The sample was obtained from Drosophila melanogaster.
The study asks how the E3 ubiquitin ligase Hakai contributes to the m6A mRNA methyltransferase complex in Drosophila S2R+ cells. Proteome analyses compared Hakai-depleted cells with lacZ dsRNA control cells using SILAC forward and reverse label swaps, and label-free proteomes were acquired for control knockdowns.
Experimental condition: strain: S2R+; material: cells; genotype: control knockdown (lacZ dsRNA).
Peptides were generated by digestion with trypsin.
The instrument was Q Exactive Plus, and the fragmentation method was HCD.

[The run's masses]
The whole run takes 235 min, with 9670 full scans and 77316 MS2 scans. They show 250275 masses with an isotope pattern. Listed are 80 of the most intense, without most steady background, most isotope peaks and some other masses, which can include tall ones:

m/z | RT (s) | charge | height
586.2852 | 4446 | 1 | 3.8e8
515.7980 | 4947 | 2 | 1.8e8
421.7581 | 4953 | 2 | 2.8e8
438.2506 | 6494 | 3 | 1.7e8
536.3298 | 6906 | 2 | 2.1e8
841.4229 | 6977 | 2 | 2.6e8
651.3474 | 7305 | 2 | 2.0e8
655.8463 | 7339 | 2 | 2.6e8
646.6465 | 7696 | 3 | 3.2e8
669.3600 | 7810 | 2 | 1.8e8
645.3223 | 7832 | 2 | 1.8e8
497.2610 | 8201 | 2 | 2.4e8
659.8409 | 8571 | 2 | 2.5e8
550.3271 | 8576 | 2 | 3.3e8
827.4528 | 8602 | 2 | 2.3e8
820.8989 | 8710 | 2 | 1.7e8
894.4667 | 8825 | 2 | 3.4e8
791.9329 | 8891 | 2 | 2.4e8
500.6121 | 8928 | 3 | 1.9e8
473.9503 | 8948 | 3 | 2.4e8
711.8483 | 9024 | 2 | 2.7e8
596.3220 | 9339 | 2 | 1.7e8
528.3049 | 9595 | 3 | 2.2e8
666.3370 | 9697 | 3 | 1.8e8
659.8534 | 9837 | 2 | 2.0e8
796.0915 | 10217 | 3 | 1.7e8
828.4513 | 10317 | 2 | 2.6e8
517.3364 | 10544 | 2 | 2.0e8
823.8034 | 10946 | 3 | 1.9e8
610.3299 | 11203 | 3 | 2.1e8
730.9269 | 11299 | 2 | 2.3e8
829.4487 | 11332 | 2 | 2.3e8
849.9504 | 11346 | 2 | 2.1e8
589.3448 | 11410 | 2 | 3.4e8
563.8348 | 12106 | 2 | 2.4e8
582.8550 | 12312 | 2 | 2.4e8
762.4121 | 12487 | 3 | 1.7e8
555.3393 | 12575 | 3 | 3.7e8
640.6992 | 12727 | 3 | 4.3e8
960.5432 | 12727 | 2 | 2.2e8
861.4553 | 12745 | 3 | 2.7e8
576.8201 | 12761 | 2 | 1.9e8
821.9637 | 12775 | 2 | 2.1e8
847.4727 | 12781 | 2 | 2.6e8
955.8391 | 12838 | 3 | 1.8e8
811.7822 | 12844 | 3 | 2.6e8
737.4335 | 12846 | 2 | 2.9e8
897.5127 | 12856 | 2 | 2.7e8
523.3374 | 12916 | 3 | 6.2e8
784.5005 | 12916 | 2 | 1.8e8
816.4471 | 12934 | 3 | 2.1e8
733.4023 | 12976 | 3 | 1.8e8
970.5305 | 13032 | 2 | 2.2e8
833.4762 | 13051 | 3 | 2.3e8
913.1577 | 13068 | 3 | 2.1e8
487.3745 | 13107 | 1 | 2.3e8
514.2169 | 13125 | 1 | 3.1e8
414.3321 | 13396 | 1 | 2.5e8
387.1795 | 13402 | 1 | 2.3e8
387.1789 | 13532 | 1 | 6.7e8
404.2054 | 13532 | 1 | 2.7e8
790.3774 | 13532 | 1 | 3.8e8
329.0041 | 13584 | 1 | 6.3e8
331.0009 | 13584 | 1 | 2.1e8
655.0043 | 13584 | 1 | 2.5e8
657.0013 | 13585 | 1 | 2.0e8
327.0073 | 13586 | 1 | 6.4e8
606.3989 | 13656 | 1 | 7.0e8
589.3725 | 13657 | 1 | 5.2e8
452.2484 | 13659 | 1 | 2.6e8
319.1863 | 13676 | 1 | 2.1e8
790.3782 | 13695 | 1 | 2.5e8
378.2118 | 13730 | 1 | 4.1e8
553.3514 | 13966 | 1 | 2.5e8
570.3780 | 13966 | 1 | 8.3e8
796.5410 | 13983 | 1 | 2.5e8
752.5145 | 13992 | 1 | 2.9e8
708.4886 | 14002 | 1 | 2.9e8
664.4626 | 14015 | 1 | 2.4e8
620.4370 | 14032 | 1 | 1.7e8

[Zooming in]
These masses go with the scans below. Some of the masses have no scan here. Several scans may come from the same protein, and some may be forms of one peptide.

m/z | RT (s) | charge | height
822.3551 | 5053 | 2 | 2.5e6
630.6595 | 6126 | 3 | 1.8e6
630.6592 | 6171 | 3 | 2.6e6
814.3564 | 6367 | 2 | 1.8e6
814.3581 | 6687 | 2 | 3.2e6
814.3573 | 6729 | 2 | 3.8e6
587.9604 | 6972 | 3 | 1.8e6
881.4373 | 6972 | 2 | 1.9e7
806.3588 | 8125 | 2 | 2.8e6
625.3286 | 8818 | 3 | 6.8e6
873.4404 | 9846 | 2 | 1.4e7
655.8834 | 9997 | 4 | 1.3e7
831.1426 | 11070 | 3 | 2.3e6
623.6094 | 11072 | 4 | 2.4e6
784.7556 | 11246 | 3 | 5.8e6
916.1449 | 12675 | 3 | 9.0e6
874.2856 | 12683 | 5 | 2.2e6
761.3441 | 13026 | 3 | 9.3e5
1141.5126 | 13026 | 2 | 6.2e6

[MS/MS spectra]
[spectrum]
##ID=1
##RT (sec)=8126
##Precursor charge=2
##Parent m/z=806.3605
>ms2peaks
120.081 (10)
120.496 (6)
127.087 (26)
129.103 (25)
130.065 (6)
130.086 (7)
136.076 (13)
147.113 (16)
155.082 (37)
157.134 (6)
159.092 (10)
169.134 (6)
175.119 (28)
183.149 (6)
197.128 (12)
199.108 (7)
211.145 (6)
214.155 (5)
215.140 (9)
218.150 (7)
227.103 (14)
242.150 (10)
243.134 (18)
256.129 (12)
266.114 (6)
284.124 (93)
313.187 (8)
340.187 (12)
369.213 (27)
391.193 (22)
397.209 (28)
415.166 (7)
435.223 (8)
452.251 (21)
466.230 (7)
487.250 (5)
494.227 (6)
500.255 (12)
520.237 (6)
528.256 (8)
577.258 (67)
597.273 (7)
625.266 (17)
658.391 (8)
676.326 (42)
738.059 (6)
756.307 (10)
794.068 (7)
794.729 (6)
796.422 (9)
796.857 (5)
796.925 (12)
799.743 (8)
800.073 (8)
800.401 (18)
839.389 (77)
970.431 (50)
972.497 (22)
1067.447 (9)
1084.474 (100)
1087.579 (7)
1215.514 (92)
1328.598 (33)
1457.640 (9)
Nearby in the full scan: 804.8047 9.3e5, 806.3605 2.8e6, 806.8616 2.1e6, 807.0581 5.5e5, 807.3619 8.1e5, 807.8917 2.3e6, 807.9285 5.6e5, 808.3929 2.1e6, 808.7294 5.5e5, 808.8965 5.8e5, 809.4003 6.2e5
ID: GPELMNMYVGESER, probability 99%
Protein: Smallminded, isoform A (smid, Q9VS62)
Assigned peaks:
127.087  a2
136.076  immonium Y
155.082  b2
175.119  y1
199.108  int PE-28
215.140  int EL-28
227.103  int PE
243.134  int EL
256.129  a3
266.114  b3-18
284.124  b3
340.187  int PEL
369.213  a4
391.193  y3
397.209  b4
520.237  y4
577.258  y5
625.266  b6-17
676.326  y6
756.307  b7-17
839.389  y7
970.431  y8
1067.447  y9-17
1084.474  y9
1215.514  y10
1328.598  y11
1457.640  y12

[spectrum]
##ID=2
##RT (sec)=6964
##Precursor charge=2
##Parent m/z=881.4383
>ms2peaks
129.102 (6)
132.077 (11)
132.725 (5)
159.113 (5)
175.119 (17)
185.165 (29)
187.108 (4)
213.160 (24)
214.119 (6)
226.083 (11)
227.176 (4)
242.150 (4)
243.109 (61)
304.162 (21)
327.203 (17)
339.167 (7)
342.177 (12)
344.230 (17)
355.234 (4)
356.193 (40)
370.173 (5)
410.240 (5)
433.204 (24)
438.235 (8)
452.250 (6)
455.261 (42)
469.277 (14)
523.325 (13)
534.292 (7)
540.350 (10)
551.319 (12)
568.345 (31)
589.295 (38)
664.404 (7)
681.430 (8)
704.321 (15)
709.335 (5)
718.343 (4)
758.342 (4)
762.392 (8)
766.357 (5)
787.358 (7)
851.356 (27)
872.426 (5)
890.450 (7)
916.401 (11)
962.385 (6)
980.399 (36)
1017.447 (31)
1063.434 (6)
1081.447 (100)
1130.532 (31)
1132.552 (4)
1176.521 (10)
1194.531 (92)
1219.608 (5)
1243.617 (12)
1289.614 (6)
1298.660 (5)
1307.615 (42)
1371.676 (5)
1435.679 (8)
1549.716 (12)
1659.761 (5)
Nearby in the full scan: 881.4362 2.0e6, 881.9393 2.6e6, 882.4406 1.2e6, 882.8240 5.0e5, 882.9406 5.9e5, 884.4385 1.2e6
ID: IVNQLLTEM(+15.99)DGVEER, probability 99%
Protein: Smallminded, isoform A (smid, Q9VS62)
Assigned peaks:
175.119  y1
185.165  a2
213.160  b2
214.119  int VN
227.176  int LL
242.150  int QL
243.109  int NQ
304.162  y2
327.203  b3
342.177  int VNQ
355.234  int QLL
356.193  int NQL
433.204  y3
438.235  b4-17
455.261  b4
469.277  int NQLL
540.350  a5
551.319  b5-17
568.345  b5
589.295  y5
664.404  b6-17
681.430  b6
704.321  y6
709.335  y12-18^2
718.343  y12^2
766.357  y13-18^2
787.358  y7-64
851.356  y7
872.426  precursor-18^2
916.401  y8-64
962.385  y8-18
980.399  y8
1017.447  y9-64
1063.434  y9-18
1081.447  y9
1130.532  y10-64
1176.521  y10-18
1194.531  y10
1243.617  y11-64
1289.614  y11-18
1307.615  y11
1371.676  y12-64
1435.679  y12
1549.716  y13

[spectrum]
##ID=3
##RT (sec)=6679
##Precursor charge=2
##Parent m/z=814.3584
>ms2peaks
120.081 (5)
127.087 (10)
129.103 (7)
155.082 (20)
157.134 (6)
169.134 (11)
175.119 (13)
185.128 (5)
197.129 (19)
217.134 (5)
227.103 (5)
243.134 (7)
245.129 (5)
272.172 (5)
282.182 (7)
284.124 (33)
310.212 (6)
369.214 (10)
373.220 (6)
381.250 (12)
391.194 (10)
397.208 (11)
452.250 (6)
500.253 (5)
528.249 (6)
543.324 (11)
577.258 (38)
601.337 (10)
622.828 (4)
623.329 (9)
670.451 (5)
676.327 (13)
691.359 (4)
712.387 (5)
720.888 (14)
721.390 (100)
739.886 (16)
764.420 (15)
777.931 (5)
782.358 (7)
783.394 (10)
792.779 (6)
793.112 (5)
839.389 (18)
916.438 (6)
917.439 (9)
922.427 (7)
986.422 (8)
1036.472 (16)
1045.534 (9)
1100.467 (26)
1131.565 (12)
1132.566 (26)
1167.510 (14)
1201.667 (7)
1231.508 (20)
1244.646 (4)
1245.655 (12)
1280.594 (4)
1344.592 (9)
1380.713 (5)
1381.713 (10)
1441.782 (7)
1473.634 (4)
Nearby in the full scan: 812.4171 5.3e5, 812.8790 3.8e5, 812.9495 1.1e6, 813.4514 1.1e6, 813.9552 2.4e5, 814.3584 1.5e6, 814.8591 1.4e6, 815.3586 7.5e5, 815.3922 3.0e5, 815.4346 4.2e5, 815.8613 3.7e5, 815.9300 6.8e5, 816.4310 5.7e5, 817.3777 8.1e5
Relative to scan 1, this peptide measures about 16.00 Da heavier. Recurring here: scan 1's b2, b3, b4, y1, y3, y5, y6 and y7. Shifted by that mass: scan 1's y8 to 986.422, y9 to 1100.467, y10 to 1231.508, y11 to 1344.592, y12 to 1473.634.
ID: GPELMNM(+15.99)YVGESER, probability 99%
Protein: Smallminded, isoform A (smid, Q9VS62)
Assigned peaks:
127.087  a2
155.082  b2
175.119  y1
284.124  b3
369.214  a4
391.194  y3
397.208  b4
500.253  a5
528.249  b5
577.258  y5
676.327  y6
782.358  precursor-64^2
839.389  y7
922.427  y8-64
986.422  y8
1036.472  y9-64
1100.467  y9
1167.510  y10-64
1231.508  y10
1280.594  y11-64
1344.592  y11
1473.634  y12

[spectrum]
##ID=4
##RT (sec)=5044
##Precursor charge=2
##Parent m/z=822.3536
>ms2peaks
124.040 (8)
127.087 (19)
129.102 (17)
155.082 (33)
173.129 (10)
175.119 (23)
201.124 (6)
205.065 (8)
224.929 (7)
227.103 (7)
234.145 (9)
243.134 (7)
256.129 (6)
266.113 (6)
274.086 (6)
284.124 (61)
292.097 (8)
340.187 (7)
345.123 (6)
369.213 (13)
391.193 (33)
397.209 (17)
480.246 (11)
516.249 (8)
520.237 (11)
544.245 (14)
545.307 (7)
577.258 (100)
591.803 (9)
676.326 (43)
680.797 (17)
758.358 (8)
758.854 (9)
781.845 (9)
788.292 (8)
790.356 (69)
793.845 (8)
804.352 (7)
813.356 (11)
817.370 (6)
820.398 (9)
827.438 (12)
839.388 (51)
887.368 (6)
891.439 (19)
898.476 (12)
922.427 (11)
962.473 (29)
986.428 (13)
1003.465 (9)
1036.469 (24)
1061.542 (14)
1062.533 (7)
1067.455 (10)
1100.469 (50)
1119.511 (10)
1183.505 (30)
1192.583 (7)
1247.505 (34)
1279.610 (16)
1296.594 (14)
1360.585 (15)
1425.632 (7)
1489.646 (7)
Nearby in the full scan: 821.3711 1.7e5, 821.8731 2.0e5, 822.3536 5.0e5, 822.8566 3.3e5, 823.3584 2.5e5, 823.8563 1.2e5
Against scan 3, this peptide measures about 15.99 Da heavier. Recurring here: scan 3's b4, y1, y3, y5, y6, y7, y8 and y9. Moved by the same mass: that scan's b5 to 544.245, y10 to 1247.505, y11 to 1360.585.
ID: GPELM(+15.99)NM(+15.99)YVGESER, probability 99%
Protein: Smallminded, isoform A (smid, Q9VS62)
Assigned peaks:
127.087  a2
155.082  b2
175.119  y1
227.103  int PE
243.134  int EL
256.129  a3
266.113  b3-18
284.124  b3
340.187  int PEL
369.213  a4
391.193  y3
397.209  b4
480.246  b5-64
516.249  a5
520.237  y4
544.245  b5
577.258  y5
676.326  y6
680.797  y11^2
788.292  b7-17
790.356  precursor-64^2
793.845  y13^2
813.356  precursor-18^2
839.388  y7
922.427  y8-64
986.428  y8
1036.469  y9-64
1067.455  b9
1100.469  y9
1183.505  y10-64
1247.505  y10
1296.594  y11-64
1360.585  y11
1425.632  y12-64

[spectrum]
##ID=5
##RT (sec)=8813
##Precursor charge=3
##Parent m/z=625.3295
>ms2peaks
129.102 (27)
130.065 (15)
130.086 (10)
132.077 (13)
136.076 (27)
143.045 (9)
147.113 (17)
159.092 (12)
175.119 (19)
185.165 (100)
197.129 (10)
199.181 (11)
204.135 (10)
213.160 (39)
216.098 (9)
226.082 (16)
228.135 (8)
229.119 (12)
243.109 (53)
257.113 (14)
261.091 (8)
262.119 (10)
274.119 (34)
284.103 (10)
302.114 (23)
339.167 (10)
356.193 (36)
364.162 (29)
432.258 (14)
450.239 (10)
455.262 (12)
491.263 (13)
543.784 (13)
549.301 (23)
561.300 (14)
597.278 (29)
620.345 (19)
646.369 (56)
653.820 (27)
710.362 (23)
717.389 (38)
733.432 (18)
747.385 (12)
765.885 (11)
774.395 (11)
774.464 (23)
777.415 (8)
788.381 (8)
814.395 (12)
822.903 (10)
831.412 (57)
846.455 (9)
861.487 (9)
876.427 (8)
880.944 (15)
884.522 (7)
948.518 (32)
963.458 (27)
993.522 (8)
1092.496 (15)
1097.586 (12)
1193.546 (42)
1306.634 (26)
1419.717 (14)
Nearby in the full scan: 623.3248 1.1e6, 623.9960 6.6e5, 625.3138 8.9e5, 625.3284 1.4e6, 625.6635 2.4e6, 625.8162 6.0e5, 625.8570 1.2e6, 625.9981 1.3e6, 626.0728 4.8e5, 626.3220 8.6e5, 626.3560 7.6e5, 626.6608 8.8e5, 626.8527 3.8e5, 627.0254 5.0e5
Against scan 2, this peptide measures about 112.10 Da heavier. Recurring here: scan 2's b2 and b4. Moved by the same mass: that scan's y7 to 963.458 (y8 here), y8 to 1092.496 (y9 here), y9 to 1193.546 (y10 here), y10 to 1306.634 (y11 here), y11 to 1419.717 (y12 here).
ID: IVNQLLTEMDGVEERK, probability 99%
Protein: Smallminded, isoform A (smid, Q9VS62)
Assigned peaks:
129.102  y1-18
130.086  y1-17
147.113  y1
185.165  a2
213.160  b2
229.119  int VE
243.109  int NQ
261.091  int EM
356.193  int NQL
432.258  y3
455.262  b4
561.300  y4
597.278  y10^2
653.820  y11^2
710.362  y12^2
717.389  y6
765.885  y13-17^2
774.395  y13^2
822.903  y14-17^2
831.412  y14^2
880.944  y15^2
963.458  y8
1092.496  y9
1193.546  y10
1306.634  y11
1419.717  y12
Probable second peptide in the scan: DWSQLAVM(+15.99)VGK (2+, m/z 625.31): y2 204.135, b2 302.114, y4 450.239, y6 620.345, y7 733.432, y8 861.487, y9 948.518

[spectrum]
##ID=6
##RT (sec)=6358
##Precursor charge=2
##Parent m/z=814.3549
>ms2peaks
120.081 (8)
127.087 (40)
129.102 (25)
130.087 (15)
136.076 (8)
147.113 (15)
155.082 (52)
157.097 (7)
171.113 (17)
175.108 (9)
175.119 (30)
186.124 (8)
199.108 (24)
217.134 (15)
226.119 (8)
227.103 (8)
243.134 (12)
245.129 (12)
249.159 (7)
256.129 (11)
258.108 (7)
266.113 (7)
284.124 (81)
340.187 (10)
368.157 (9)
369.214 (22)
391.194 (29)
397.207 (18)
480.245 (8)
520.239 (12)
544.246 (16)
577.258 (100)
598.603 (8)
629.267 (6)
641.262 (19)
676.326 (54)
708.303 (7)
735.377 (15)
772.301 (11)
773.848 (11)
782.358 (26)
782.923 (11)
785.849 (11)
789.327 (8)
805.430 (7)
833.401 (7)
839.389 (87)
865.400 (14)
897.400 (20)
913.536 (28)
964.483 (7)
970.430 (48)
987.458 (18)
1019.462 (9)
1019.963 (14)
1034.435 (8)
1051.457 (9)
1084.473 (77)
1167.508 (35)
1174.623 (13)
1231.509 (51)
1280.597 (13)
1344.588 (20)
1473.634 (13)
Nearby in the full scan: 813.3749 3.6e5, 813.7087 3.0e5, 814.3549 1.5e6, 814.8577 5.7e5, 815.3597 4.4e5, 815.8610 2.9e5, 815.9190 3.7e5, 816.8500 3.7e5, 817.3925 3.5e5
Same precursor as scan 3, but 5 min earlier. A modification may sit on another residue here, which would move the fragments between the two sites. The peaks in common include that scan's y1, y3, y5, y6, y7, y10, y11 and y12.
ID: GPELM(+15.99)NMYVGESER, probability 99%
Protein: Smallminded, isoform A (smid, Q9VS62)
Assigned peaks:
127.087  a2
129.102  int VG-28
136.076  immonium Y
155.082  b2
157.097  int VG
175.119  y1
199.108  int PE-28
227.103  int PE
243.134  int EL
256.129  a3
266.113  b3-18
284.124  b3
340.187  int PEL
369.214  a4
391.194  y3
397.207  b4
480.245  b5-64
520.239  y4
544.246  b5
577.258  y5
641.262  b6-17
676.326  y6
772.301  b7-17
782.358  precursor-64^2
785.849  y13^2
789.327  b7
839.389  y7
970.430  y8
987.458  b9-64
1034.435  b9-17
1051.457  b9
1084.473  y9
1167.508  y10-64
1231.509  y10
1280.597  y11-64
1344.588  y11
1473.634  y12

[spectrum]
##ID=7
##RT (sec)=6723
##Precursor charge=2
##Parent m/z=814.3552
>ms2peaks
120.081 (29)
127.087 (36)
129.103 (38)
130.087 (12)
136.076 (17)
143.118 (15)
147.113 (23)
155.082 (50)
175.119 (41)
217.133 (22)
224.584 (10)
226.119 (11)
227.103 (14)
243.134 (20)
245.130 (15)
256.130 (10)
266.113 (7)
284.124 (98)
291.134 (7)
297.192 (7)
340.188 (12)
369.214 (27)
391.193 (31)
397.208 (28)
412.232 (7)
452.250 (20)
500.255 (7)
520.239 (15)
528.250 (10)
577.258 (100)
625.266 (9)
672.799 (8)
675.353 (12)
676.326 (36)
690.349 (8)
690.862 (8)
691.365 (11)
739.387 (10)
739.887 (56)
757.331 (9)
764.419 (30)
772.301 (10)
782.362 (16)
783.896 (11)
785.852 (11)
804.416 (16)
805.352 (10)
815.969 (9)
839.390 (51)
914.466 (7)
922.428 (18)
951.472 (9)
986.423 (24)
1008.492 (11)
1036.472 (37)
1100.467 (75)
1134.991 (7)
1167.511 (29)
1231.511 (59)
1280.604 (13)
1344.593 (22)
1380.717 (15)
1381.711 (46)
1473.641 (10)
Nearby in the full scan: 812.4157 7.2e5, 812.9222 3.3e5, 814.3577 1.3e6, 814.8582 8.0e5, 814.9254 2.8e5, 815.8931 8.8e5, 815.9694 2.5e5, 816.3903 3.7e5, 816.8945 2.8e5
Same precursor as scan 6, but 6 min later. A modification may sit on another residue here, which would move the fragments between the two sites. Shared peaks include scan 6's y4, y5, y6, y7, y10, y11, y12 and y13^2.
ID: GPELMNM(+15.99)YVGESER, probability 99%
Protein: Smallminded, isoform A (smid, Q9VS62)
Assigned peaks:
127.087  a2
136.076  immonium Y
155.082  b2
175.119  y1
227.103  int PE
243.134  int EL
245.130  int LM
256.130  a3
266.113  b3-18
284.124  b3
340.188  int PEL
369.214  a4
391.193  y3
397.208  b4
500.255  a5
520.239  y4
528.250  b5
577.258  y5
625.266  b6-17
672.799  y11^2
676.326  y6
772.301  b7-17
782.362  precursor-64^2
785.852  y13^2
805.352  precursor-18^2
839.390  y7
922.428  y8-64
986.423  y8
1036.472  y9-64
1100.467  y9
1167.511  y10-64
1231.511  y10
1344.593  y11
1473.641  y12

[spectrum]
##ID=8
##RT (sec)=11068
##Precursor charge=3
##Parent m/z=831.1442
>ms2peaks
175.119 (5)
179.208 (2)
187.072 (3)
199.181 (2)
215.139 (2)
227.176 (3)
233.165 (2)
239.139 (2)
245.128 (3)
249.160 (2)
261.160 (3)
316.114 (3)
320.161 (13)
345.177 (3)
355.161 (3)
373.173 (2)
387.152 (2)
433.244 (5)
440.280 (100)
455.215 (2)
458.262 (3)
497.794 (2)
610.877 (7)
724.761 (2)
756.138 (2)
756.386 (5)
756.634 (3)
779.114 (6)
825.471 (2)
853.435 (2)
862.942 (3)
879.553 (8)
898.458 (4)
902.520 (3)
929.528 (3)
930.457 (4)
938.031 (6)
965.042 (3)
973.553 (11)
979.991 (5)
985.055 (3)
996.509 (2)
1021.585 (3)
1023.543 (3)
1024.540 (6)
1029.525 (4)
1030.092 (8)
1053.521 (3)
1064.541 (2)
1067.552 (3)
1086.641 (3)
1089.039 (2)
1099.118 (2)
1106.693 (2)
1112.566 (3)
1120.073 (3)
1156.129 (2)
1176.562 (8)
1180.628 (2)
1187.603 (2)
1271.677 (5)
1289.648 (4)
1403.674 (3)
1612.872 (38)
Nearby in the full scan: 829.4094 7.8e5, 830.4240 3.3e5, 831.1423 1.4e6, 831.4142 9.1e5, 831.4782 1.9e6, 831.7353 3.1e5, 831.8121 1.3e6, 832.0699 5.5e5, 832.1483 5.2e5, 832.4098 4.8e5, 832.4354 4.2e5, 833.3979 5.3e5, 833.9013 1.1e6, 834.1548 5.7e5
ID: GVYILAATNRPDIIDPAILRPGR, probability 90%
Protein: Smallminded, isoform A (smid, Q9VS62)
Assigned peaks:
175.119  y1
199.181  int IL-28
227.176  int IL
320.161  b3
433.244  b4
440.280  y8^2
497.794  y9^2
610.877  y11^2
724.761  y20^3
779.114  y21^3
825.471  precursor-17^3
879.553  y8
902.520  y16^2
929.528  y17-17^2
938.031  y17^2
965.042  y18-17^2
973.553  y18^2
1021.585  y19-17^2
1030.092  y19^2
1086.641  y20^2
1271.677  b12
1612.872  b15

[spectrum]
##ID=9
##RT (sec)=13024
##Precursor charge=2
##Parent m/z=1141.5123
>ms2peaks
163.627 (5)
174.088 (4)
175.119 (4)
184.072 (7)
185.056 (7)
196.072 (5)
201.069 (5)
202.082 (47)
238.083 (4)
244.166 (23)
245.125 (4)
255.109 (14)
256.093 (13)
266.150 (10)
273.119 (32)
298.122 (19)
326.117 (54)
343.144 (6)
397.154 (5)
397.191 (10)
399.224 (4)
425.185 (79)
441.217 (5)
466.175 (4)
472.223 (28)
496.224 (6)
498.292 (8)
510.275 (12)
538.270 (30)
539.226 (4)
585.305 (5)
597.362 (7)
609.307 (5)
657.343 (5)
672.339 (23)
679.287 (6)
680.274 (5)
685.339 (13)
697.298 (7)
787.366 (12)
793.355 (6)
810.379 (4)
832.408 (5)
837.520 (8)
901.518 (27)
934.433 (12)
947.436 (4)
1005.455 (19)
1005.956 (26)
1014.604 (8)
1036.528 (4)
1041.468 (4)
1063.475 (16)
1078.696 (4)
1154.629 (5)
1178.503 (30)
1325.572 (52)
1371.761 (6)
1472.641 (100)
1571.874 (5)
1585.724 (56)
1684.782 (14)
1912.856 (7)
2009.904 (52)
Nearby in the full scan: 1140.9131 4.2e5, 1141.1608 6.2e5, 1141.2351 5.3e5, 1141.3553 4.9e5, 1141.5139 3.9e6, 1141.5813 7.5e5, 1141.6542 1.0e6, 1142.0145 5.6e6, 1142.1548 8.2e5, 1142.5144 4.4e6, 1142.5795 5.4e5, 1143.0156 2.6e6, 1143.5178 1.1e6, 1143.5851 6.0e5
ID: NSAPC(+125.05)VIFFDEFDSLC(+125.05)PK, probability 99%
Protein: Smallminded, isoform A (smid, Q9VS62)
Assigned peaks:
174.088  a2
184.072  b2-18
185.056  b2-17
202.082  b2
244.166  y2
245.125  a3
255.109  b3-18
256.093  b3-17
273.119  b3
298.122  int PC(+125.05)-28
326.117  int PC(+125.05)
397.154  int APC(+125.05)
425.185  int PC(+125.05)V
441.217  int C(+125.05)VI
472.223  y3
496.224  int APC(+125.05)V
538.270  int PC(+125.05)VI
585.305  y4
672.339  y5
679.287  b6-18
680.274  b6-17
685.339  int PC(+125.05)VIF
697.298  b6
787.366  y6
810.379  b7
832.408  int PC(+125.05)VIFF
934.433  y7
1005.455  y15^2
1005.956  y15^2+i
1063.475  y8
1178.503  y9
1325.572  y10
1472.641  y11
1585.724  y12
1684.782  y13
1912.856  y14
2009.904  y15

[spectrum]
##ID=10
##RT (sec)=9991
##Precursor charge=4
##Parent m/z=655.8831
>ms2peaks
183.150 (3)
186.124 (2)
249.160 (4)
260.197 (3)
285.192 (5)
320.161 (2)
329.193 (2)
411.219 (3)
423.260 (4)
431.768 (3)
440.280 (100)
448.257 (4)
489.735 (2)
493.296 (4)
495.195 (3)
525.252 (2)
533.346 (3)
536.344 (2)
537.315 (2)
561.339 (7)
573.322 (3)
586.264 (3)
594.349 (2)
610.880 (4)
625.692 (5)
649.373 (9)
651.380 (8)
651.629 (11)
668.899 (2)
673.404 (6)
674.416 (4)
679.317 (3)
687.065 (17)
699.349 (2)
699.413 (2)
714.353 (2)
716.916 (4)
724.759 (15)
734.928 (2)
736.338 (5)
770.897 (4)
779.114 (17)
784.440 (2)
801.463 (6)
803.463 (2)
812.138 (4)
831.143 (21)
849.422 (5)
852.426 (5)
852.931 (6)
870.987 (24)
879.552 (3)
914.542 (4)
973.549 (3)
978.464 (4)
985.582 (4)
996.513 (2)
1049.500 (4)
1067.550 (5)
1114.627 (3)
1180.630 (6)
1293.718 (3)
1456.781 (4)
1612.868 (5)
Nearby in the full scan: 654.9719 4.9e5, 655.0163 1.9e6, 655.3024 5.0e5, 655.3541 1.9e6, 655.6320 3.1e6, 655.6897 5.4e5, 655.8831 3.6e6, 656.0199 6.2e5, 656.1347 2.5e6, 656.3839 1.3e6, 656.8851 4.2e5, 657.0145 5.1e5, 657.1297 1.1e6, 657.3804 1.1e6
ID: KGVYILAATNRPDIIDPAILRPGR with an M+1 precursor, probability 90%
Protein: Smallminded, isoform A (smid, Q9VS62)
Assigned peaks:
186.124  b2
285.192  b3
320.161  int GVY
329.193  y3
431.768  y8-17^2
440.280  y8^2
448.257  b4
533.346  a5
561.339  b5
594.349  b11^2
610.880  y11^2
625.692  y17^3
649.373  y18^3
651.380  precursor-17^4
651.629  precursor-17^4+i
687.065  y19^3
716.916  y13^2
724.759  y20^3
779.114  y21^3
812.138  y22^3
831.143  y23^3
870.987  b16^2
879.552  y8
973.549  y18^2

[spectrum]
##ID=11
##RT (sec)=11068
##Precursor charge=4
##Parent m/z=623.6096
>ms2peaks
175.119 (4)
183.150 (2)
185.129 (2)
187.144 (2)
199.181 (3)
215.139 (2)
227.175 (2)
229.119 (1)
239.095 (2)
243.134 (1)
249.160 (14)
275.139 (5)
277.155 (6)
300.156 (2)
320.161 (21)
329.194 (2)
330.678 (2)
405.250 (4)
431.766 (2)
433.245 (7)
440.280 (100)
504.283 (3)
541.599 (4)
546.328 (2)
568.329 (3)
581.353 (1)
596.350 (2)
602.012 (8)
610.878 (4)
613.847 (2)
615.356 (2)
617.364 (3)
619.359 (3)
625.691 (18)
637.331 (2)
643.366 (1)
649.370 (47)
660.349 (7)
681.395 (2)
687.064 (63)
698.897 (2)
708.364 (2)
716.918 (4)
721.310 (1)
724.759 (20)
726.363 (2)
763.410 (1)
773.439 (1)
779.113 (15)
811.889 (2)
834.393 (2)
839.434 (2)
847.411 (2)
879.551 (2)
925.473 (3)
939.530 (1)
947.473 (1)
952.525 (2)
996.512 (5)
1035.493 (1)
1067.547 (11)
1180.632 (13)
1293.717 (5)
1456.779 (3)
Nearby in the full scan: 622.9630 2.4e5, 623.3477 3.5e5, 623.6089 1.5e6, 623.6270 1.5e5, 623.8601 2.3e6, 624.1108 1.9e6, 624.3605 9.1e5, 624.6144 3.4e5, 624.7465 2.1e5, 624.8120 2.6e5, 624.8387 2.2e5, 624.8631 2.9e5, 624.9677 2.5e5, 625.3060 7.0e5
The same neutral mass as scan 8, at another charge and at about the same time. Recurring here: scan 8's b3, b4, y1, y8, y8^2, y11^2, y20^3 and y21^3.
ID: GVYILAATNRPDIIDPAILRPGR, probability 99%
Protein: Smallminded, isoform A (smid, Q9VS62)
Assigned peaks:
175.119  y1
185.129  int LA
199.181  int IL-28
227.175  int IL
229.119  int DI
249.160  int YI-28
277.155  int YI
320.161  b3
329.194  y3
405.250  a4
431.766  y8-17^2
433.245  b4
440.280  y8^2
546.328  b5
568.329  y15^3
581.353  y5-17
602.012  y16^3
610.878  y11^2
617.364  b6
619.359  precursor-17^4
625.691  y17^3
649.370  y18^3
687.064  y19^3
716.918  y13^2
724.759  y20^3
779.113  y21^3
879.551  y8

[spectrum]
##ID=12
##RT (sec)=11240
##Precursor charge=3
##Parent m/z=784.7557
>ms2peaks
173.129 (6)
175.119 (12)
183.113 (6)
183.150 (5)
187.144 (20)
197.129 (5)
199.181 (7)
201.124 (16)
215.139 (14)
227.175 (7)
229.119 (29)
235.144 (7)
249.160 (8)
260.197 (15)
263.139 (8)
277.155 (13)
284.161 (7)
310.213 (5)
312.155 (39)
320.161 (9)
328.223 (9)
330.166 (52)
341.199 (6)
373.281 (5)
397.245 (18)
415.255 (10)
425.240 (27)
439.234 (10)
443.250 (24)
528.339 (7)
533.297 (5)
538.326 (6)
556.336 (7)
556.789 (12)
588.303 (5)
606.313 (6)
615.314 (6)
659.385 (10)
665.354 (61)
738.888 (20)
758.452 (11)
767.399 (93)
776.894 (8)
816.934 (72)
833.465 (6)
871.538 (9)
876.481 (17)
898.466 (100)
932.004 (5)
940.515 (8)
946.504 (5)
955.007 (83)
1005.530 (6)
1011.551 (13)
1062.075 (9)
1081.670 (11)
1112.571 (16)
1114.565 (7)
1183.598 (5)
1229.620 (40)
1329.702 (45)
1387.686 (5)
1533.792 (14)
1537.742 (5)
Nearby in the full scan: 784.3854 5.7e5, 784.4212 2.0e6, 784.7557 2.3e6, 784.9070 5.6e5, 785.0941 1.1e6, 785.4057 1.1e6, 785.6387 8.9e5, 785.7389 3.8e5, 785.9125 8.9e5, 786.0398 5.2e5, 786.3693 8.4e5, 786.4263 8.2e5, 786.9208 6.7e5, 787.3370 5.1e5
ID: LDTILYVGFPEQSERTEILK with an M+1 precursor, probability 99%
Protein: Smallminded, isoform A (smid, Q9VS62)
Assigned peaks:
187.144  y3^2
197.129  int TI-18
199.181  int IL-28
201.124  a2
215.139  int TI
227.175  int IL
229.119  b2
235.144  int YV-28
249.160  int LY-28
260.197  y2
263.139  int YV
277.155  int LY
310.213  int TIL-18
312.155  b3-18
320.161  int YVG
328.223  int TIL
330.166  b3
373.281  y3
415.255  a4
425.240  b4-18
443.250  b4
528.339  a5
538.326  b5-18
556.336  b5
665.354  y11^2
738.888  y12^2
767.399  y13^2
816.934  y14^2
898.466  y15^2
955.007  y16^2
1011.551  y17^2
1062.075  y18^2
1329.702  y11
1533.792  y13

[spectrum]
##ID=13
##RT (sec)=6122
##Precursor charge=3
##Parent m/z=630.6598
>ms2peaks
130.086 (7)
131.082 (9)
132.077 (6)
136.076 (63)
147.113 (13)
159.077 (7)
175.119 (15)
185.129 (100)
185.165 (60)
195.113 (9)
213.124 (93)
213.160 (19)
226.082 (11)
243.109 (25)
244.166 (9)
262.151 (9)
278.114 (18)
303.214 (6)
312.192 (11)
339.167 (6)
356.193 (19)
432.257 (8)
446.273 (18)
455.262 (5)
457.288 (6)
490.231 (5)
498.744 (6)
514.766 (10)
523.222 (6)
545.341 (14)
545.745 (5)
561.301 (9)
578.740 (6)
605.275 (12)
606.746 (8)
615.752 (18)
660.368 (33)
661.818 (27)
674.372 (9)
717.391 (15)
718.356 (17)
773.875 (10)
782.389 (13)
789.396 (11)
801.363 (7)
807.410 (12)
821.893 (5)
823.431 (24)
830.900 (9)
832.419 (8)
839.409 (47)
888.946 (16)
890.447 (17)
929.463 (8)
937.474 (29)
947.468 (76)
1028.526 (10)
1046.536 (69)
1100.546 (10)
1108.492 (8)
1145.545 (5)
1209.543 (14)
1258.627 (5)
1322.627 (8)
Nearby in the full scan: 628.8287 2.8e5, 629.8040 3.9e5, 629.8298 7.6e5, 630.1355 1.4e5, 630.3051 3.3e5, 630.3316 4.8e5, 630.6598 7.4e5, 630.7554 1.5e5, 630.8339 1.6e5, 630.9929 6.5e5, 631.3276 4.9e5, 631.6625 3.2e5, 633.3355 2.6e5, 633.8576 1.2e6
Relative to scan 5, this peptide measures about 15.99 Da heavier. Shared peaks include that scan's b2, b4, y1, y3, y4 and y6. Moved by the same mass, divided by the ion's charge: that scan's y9 to 1108.492, y10 to 1209.543, y10^2 to 605.275, y11 to 1322.627, y11^2 to 661.818.
ID: IVNQLLTEM(+15.99)DGVEERK, probability 99%
Protein: Smallminded, isoform A (smid, Q9VS62)
Assigned peaks:
130.086  y1-17
147.113  y1
185.165  a2
213.160  b2
303.214  y2
356.193  int NQL
432.257  y3
455.262  b4
490.231  y8^2
545.745  y9-18^2
561.301  y4
605.275  y10^2
660.368  y5
661.818  y11^2
717.391  y6
718.356  y12^2
773.875  y13-17^2
782.389  y13^2
807.410  y14-64^2
830.900  y14-17^2
832.419  y7
839.409  y14^2
888.946  y15^2
1108.492  y9
1145.545  y10-64
1209.543  y10
1258.627  y11-64
1322.627  y11
Probable second peptide in the scan: SAYNYDVALSR (2+, m/z 629.81): b2 159.077, y1 175.119, y2 262.151, y4 446.273, y5 545.341, y7 823.431, y8 937.474, y9 1100.546

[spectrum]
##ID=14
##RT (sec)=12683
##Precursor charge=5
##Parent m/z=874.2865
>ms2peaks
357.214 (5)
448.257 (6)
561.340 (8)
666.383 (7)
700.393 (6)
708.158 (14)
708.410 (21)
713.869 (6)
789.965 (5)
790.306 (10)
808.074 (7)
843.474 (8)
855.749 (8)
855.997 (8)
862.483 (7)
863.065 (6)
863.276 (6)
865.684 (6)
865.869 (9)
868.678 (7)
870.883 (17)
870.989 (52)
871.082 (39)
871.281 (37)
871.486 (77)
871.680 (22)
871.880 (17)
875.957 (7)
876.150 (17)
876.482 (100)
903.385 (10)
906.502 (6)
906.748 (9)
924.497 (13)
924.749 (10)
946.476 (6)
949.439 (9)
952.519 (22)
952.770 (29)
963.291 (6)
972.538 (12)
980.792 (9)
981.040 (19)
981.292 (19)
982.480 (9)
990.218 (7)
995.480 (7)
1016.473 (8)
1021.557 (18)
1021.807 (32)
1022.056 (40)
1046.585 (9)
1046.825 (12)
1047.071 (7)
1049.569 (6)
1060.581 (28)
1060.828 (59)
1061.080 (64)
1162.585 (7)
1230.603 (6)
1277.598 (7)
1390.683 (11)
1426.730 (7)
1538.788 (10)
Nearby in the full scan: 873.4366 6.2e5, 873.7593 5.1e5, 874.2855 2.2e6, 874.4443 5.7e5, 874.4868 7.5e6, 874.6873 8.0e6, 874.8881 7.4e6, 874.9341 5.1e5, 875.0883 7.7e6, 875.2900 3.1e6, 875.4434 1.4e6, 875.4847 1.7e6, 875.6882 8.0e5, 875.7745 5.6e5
ID: unassigned

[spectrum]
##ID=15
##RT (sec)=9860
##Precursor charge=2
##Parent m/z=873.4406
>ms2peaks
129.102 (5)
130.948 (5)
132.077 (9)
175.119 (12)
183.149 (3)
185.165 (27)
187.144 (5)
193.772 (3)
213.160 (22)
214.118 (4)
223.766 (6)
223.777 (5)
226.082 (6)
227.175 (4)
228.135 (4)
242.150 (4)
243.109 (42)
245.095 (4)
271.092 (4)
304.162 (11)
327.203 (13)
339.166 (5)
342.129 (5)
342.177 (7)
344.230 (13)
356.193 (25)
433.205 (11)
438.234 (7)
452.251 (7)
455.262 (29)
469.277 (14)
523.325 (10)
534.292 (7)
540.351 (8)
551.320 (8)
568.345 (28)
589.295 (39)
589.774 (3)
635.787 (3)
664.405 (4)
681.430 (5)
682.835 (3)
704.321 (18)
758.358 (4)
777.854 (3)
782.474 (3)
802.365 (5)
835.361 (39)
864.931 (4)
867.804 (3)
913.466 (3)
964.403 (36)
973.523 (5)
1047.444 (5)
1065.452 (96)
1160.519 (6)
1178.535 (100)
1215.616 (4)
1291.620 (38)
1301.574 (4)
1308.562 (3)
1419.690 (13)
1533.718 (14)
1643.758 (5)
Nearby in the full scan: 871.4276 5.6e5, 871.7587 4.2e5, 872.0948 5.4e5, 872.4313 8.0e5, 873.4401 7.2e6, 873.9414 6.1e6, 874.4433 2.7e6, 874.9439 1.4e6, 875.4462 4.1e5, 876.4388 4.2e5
Against scan 2, this peptide measures about 16.00 Da lighter. Recurring here: scan 2's b4, b5, b6, y1, y2, y3, y5 and y6. Shifted by that mass: scan 2's y7 to 835.361, y8 to 964.403, y9 to 1065.452, y10 to 1178.535, y11 to 1291.620.
ID: IVNQLLTEMDGVEER, probability 99%
Protein: Smallminded, isoform A (smid, Q9VS62)
Assigned peaks:
175.119  y1
185.165  a2
213.160  b2
214.118  int VN
227.175  int LL
242.150  int QL
243.109  int NQ
304.162  y2
327.203  b3
342.177  int VNQ
356.193  int NQL
433.205  y3
438.234  b4-17
455.262  b4
469.277  int NQLL
540.351  a5
551.320  b5-17
568.345  b5
589.295  y5
589.774  y10^2
664.405  b6-17
681.430  b6
704.321  y6
758.358  y13-18^2
782.474  b7
835.361  y7
864.931  precursor-17^2
964.403  y8
1047.444  y9-18
1065.452  y9
1160.519  y10-18
1178.535  y10
1291.620  y11
1419.690  y12
1533.718  y13

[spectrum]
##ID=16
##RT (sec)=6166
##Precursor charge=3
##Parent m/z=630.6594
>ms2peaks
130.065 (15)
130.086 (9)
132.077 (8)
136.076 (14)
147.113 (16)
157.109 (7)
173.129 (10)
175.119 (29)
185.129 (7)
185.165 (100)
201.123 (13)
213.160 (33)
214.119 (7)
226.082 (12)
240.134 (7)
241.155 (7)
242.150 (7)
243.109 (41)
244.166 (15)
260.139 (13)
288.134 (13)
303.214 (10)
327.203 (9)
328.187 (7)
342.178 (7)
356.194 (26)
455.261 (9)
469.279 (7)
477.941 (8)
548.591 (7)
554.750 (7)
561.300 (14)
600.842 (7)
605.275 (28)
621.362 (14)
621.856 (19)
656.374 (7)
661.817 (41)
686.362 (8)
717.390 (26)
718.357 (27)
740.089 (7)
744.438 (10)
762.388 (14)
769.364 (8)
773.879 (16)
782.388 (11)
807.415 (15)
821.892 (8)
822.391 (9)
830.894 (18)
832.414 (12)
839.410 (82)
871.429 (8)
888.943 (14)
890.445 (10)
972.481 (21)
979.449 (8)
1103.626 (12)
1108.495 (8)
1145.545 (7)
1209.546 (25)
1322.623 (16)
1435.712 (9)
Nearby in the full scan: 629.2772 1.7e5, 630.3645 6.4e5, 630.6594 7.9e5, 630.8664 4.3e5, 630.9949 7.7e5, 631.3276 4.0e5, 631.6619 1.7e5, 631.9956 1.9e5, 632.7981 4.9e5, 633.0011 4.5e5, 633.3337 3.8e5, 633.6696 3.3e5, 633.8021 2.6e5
The same precursor as scan 13. The peaks in common include that scan's y10, y10^2, y11, y11^2, y12^2, y13^2, y14^2 and y15^2.
ID: IVNQLLTEM(+15.99)DGVEERK, probability 99%
Protein: Smallminded, isoform A (smid, Q9VS62)
Assigned peaks:
130.086  y1-17
147.113  y1
185.165  a2
213.160  b2
214.119  int VN
242.150  int QL
243.109  int NQ
303.214  y2
327.203  b3
342.178  int VNQ
356.194  int NQL
455.261  b4
469.279  int NQLL
554.750  y9^2
561.300  y4
605.275  y10^2
661.817  y11^2
686.362  y12-64^2
717.390  y6
718.357  y12^2
773.879  y13-17^2
782.388  y13^2
807.415  y14-64^2
830.894  y14-17^2
832.414  y7
839.410  y14^2
888.943  y15^2
979.449  y8
1108.495  y9
1145.545  y10-64
1209.546  y10
1322.623  y11
1435.712  y12

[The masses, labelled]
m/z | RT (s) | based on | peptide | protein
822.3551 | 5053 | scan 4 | GPELM(+15.99)NM(+15.99)YVGESER | smid
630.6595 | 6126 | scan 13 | IVNQLLTEM(+15.99)DGVEERK | smid
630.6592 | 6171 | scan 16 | IVNQLLTEM(+15.99)DGVEERK | smid
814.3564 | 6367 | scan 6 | GPELM(+15.99)NMYVGESER | smid
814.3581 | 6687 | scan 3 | GPELMNM(+15.99)YVGESER | smid
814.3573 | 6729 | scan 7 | GPELMNM(+15.99)YVGESER | smid
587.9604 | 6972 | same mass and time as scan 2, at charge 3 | IVNQLLTEM(+15.99)DGVEER | smid
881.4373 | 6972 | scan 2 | IVNQLLTEM(+15.99)DGVEER | smid
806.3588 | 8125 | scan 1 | GPELMNMYVGESER | smid
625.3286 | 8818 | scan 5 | IVNQLLTEMDGVEERK | smid
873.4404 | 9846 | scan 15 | IVNQLLTEMDGVEER | smid
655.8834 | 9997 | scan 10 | KGVYILAATNRPDIIDPAILRPGR with an M+1 precursor | smid
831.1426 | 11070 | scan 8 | GVYILAATNRPDIIDPAILRPGR | smid
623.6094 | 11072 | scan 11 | GVYILAATNRPDIIDPAILRPGR | smid
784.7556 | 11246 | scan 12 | LDTILYVGFPEQSERTEILK with an M+1 precursor | smid
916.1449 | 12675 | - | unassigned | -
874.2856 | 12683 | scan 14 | unassigned | -
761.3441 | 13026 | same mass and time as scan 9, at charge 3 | NSAPC(+125.05)VIFFDEFDSLC(+125.05)PK | smid
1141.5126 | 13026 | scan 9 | NSAPC(+125.05)VIFFDEFDSLC(+125.05)PK | smid

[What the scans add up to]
- Scans 1, 2, 3, 4, 5, 6, 7, 8, 9, 10, 11, 12, 13, 15 and 16: 7 peptides of Smallminded, isoform A (smid, Q9VS62). These scans cover residues 729-742, 753-770 and 784-842 of its 944 residues.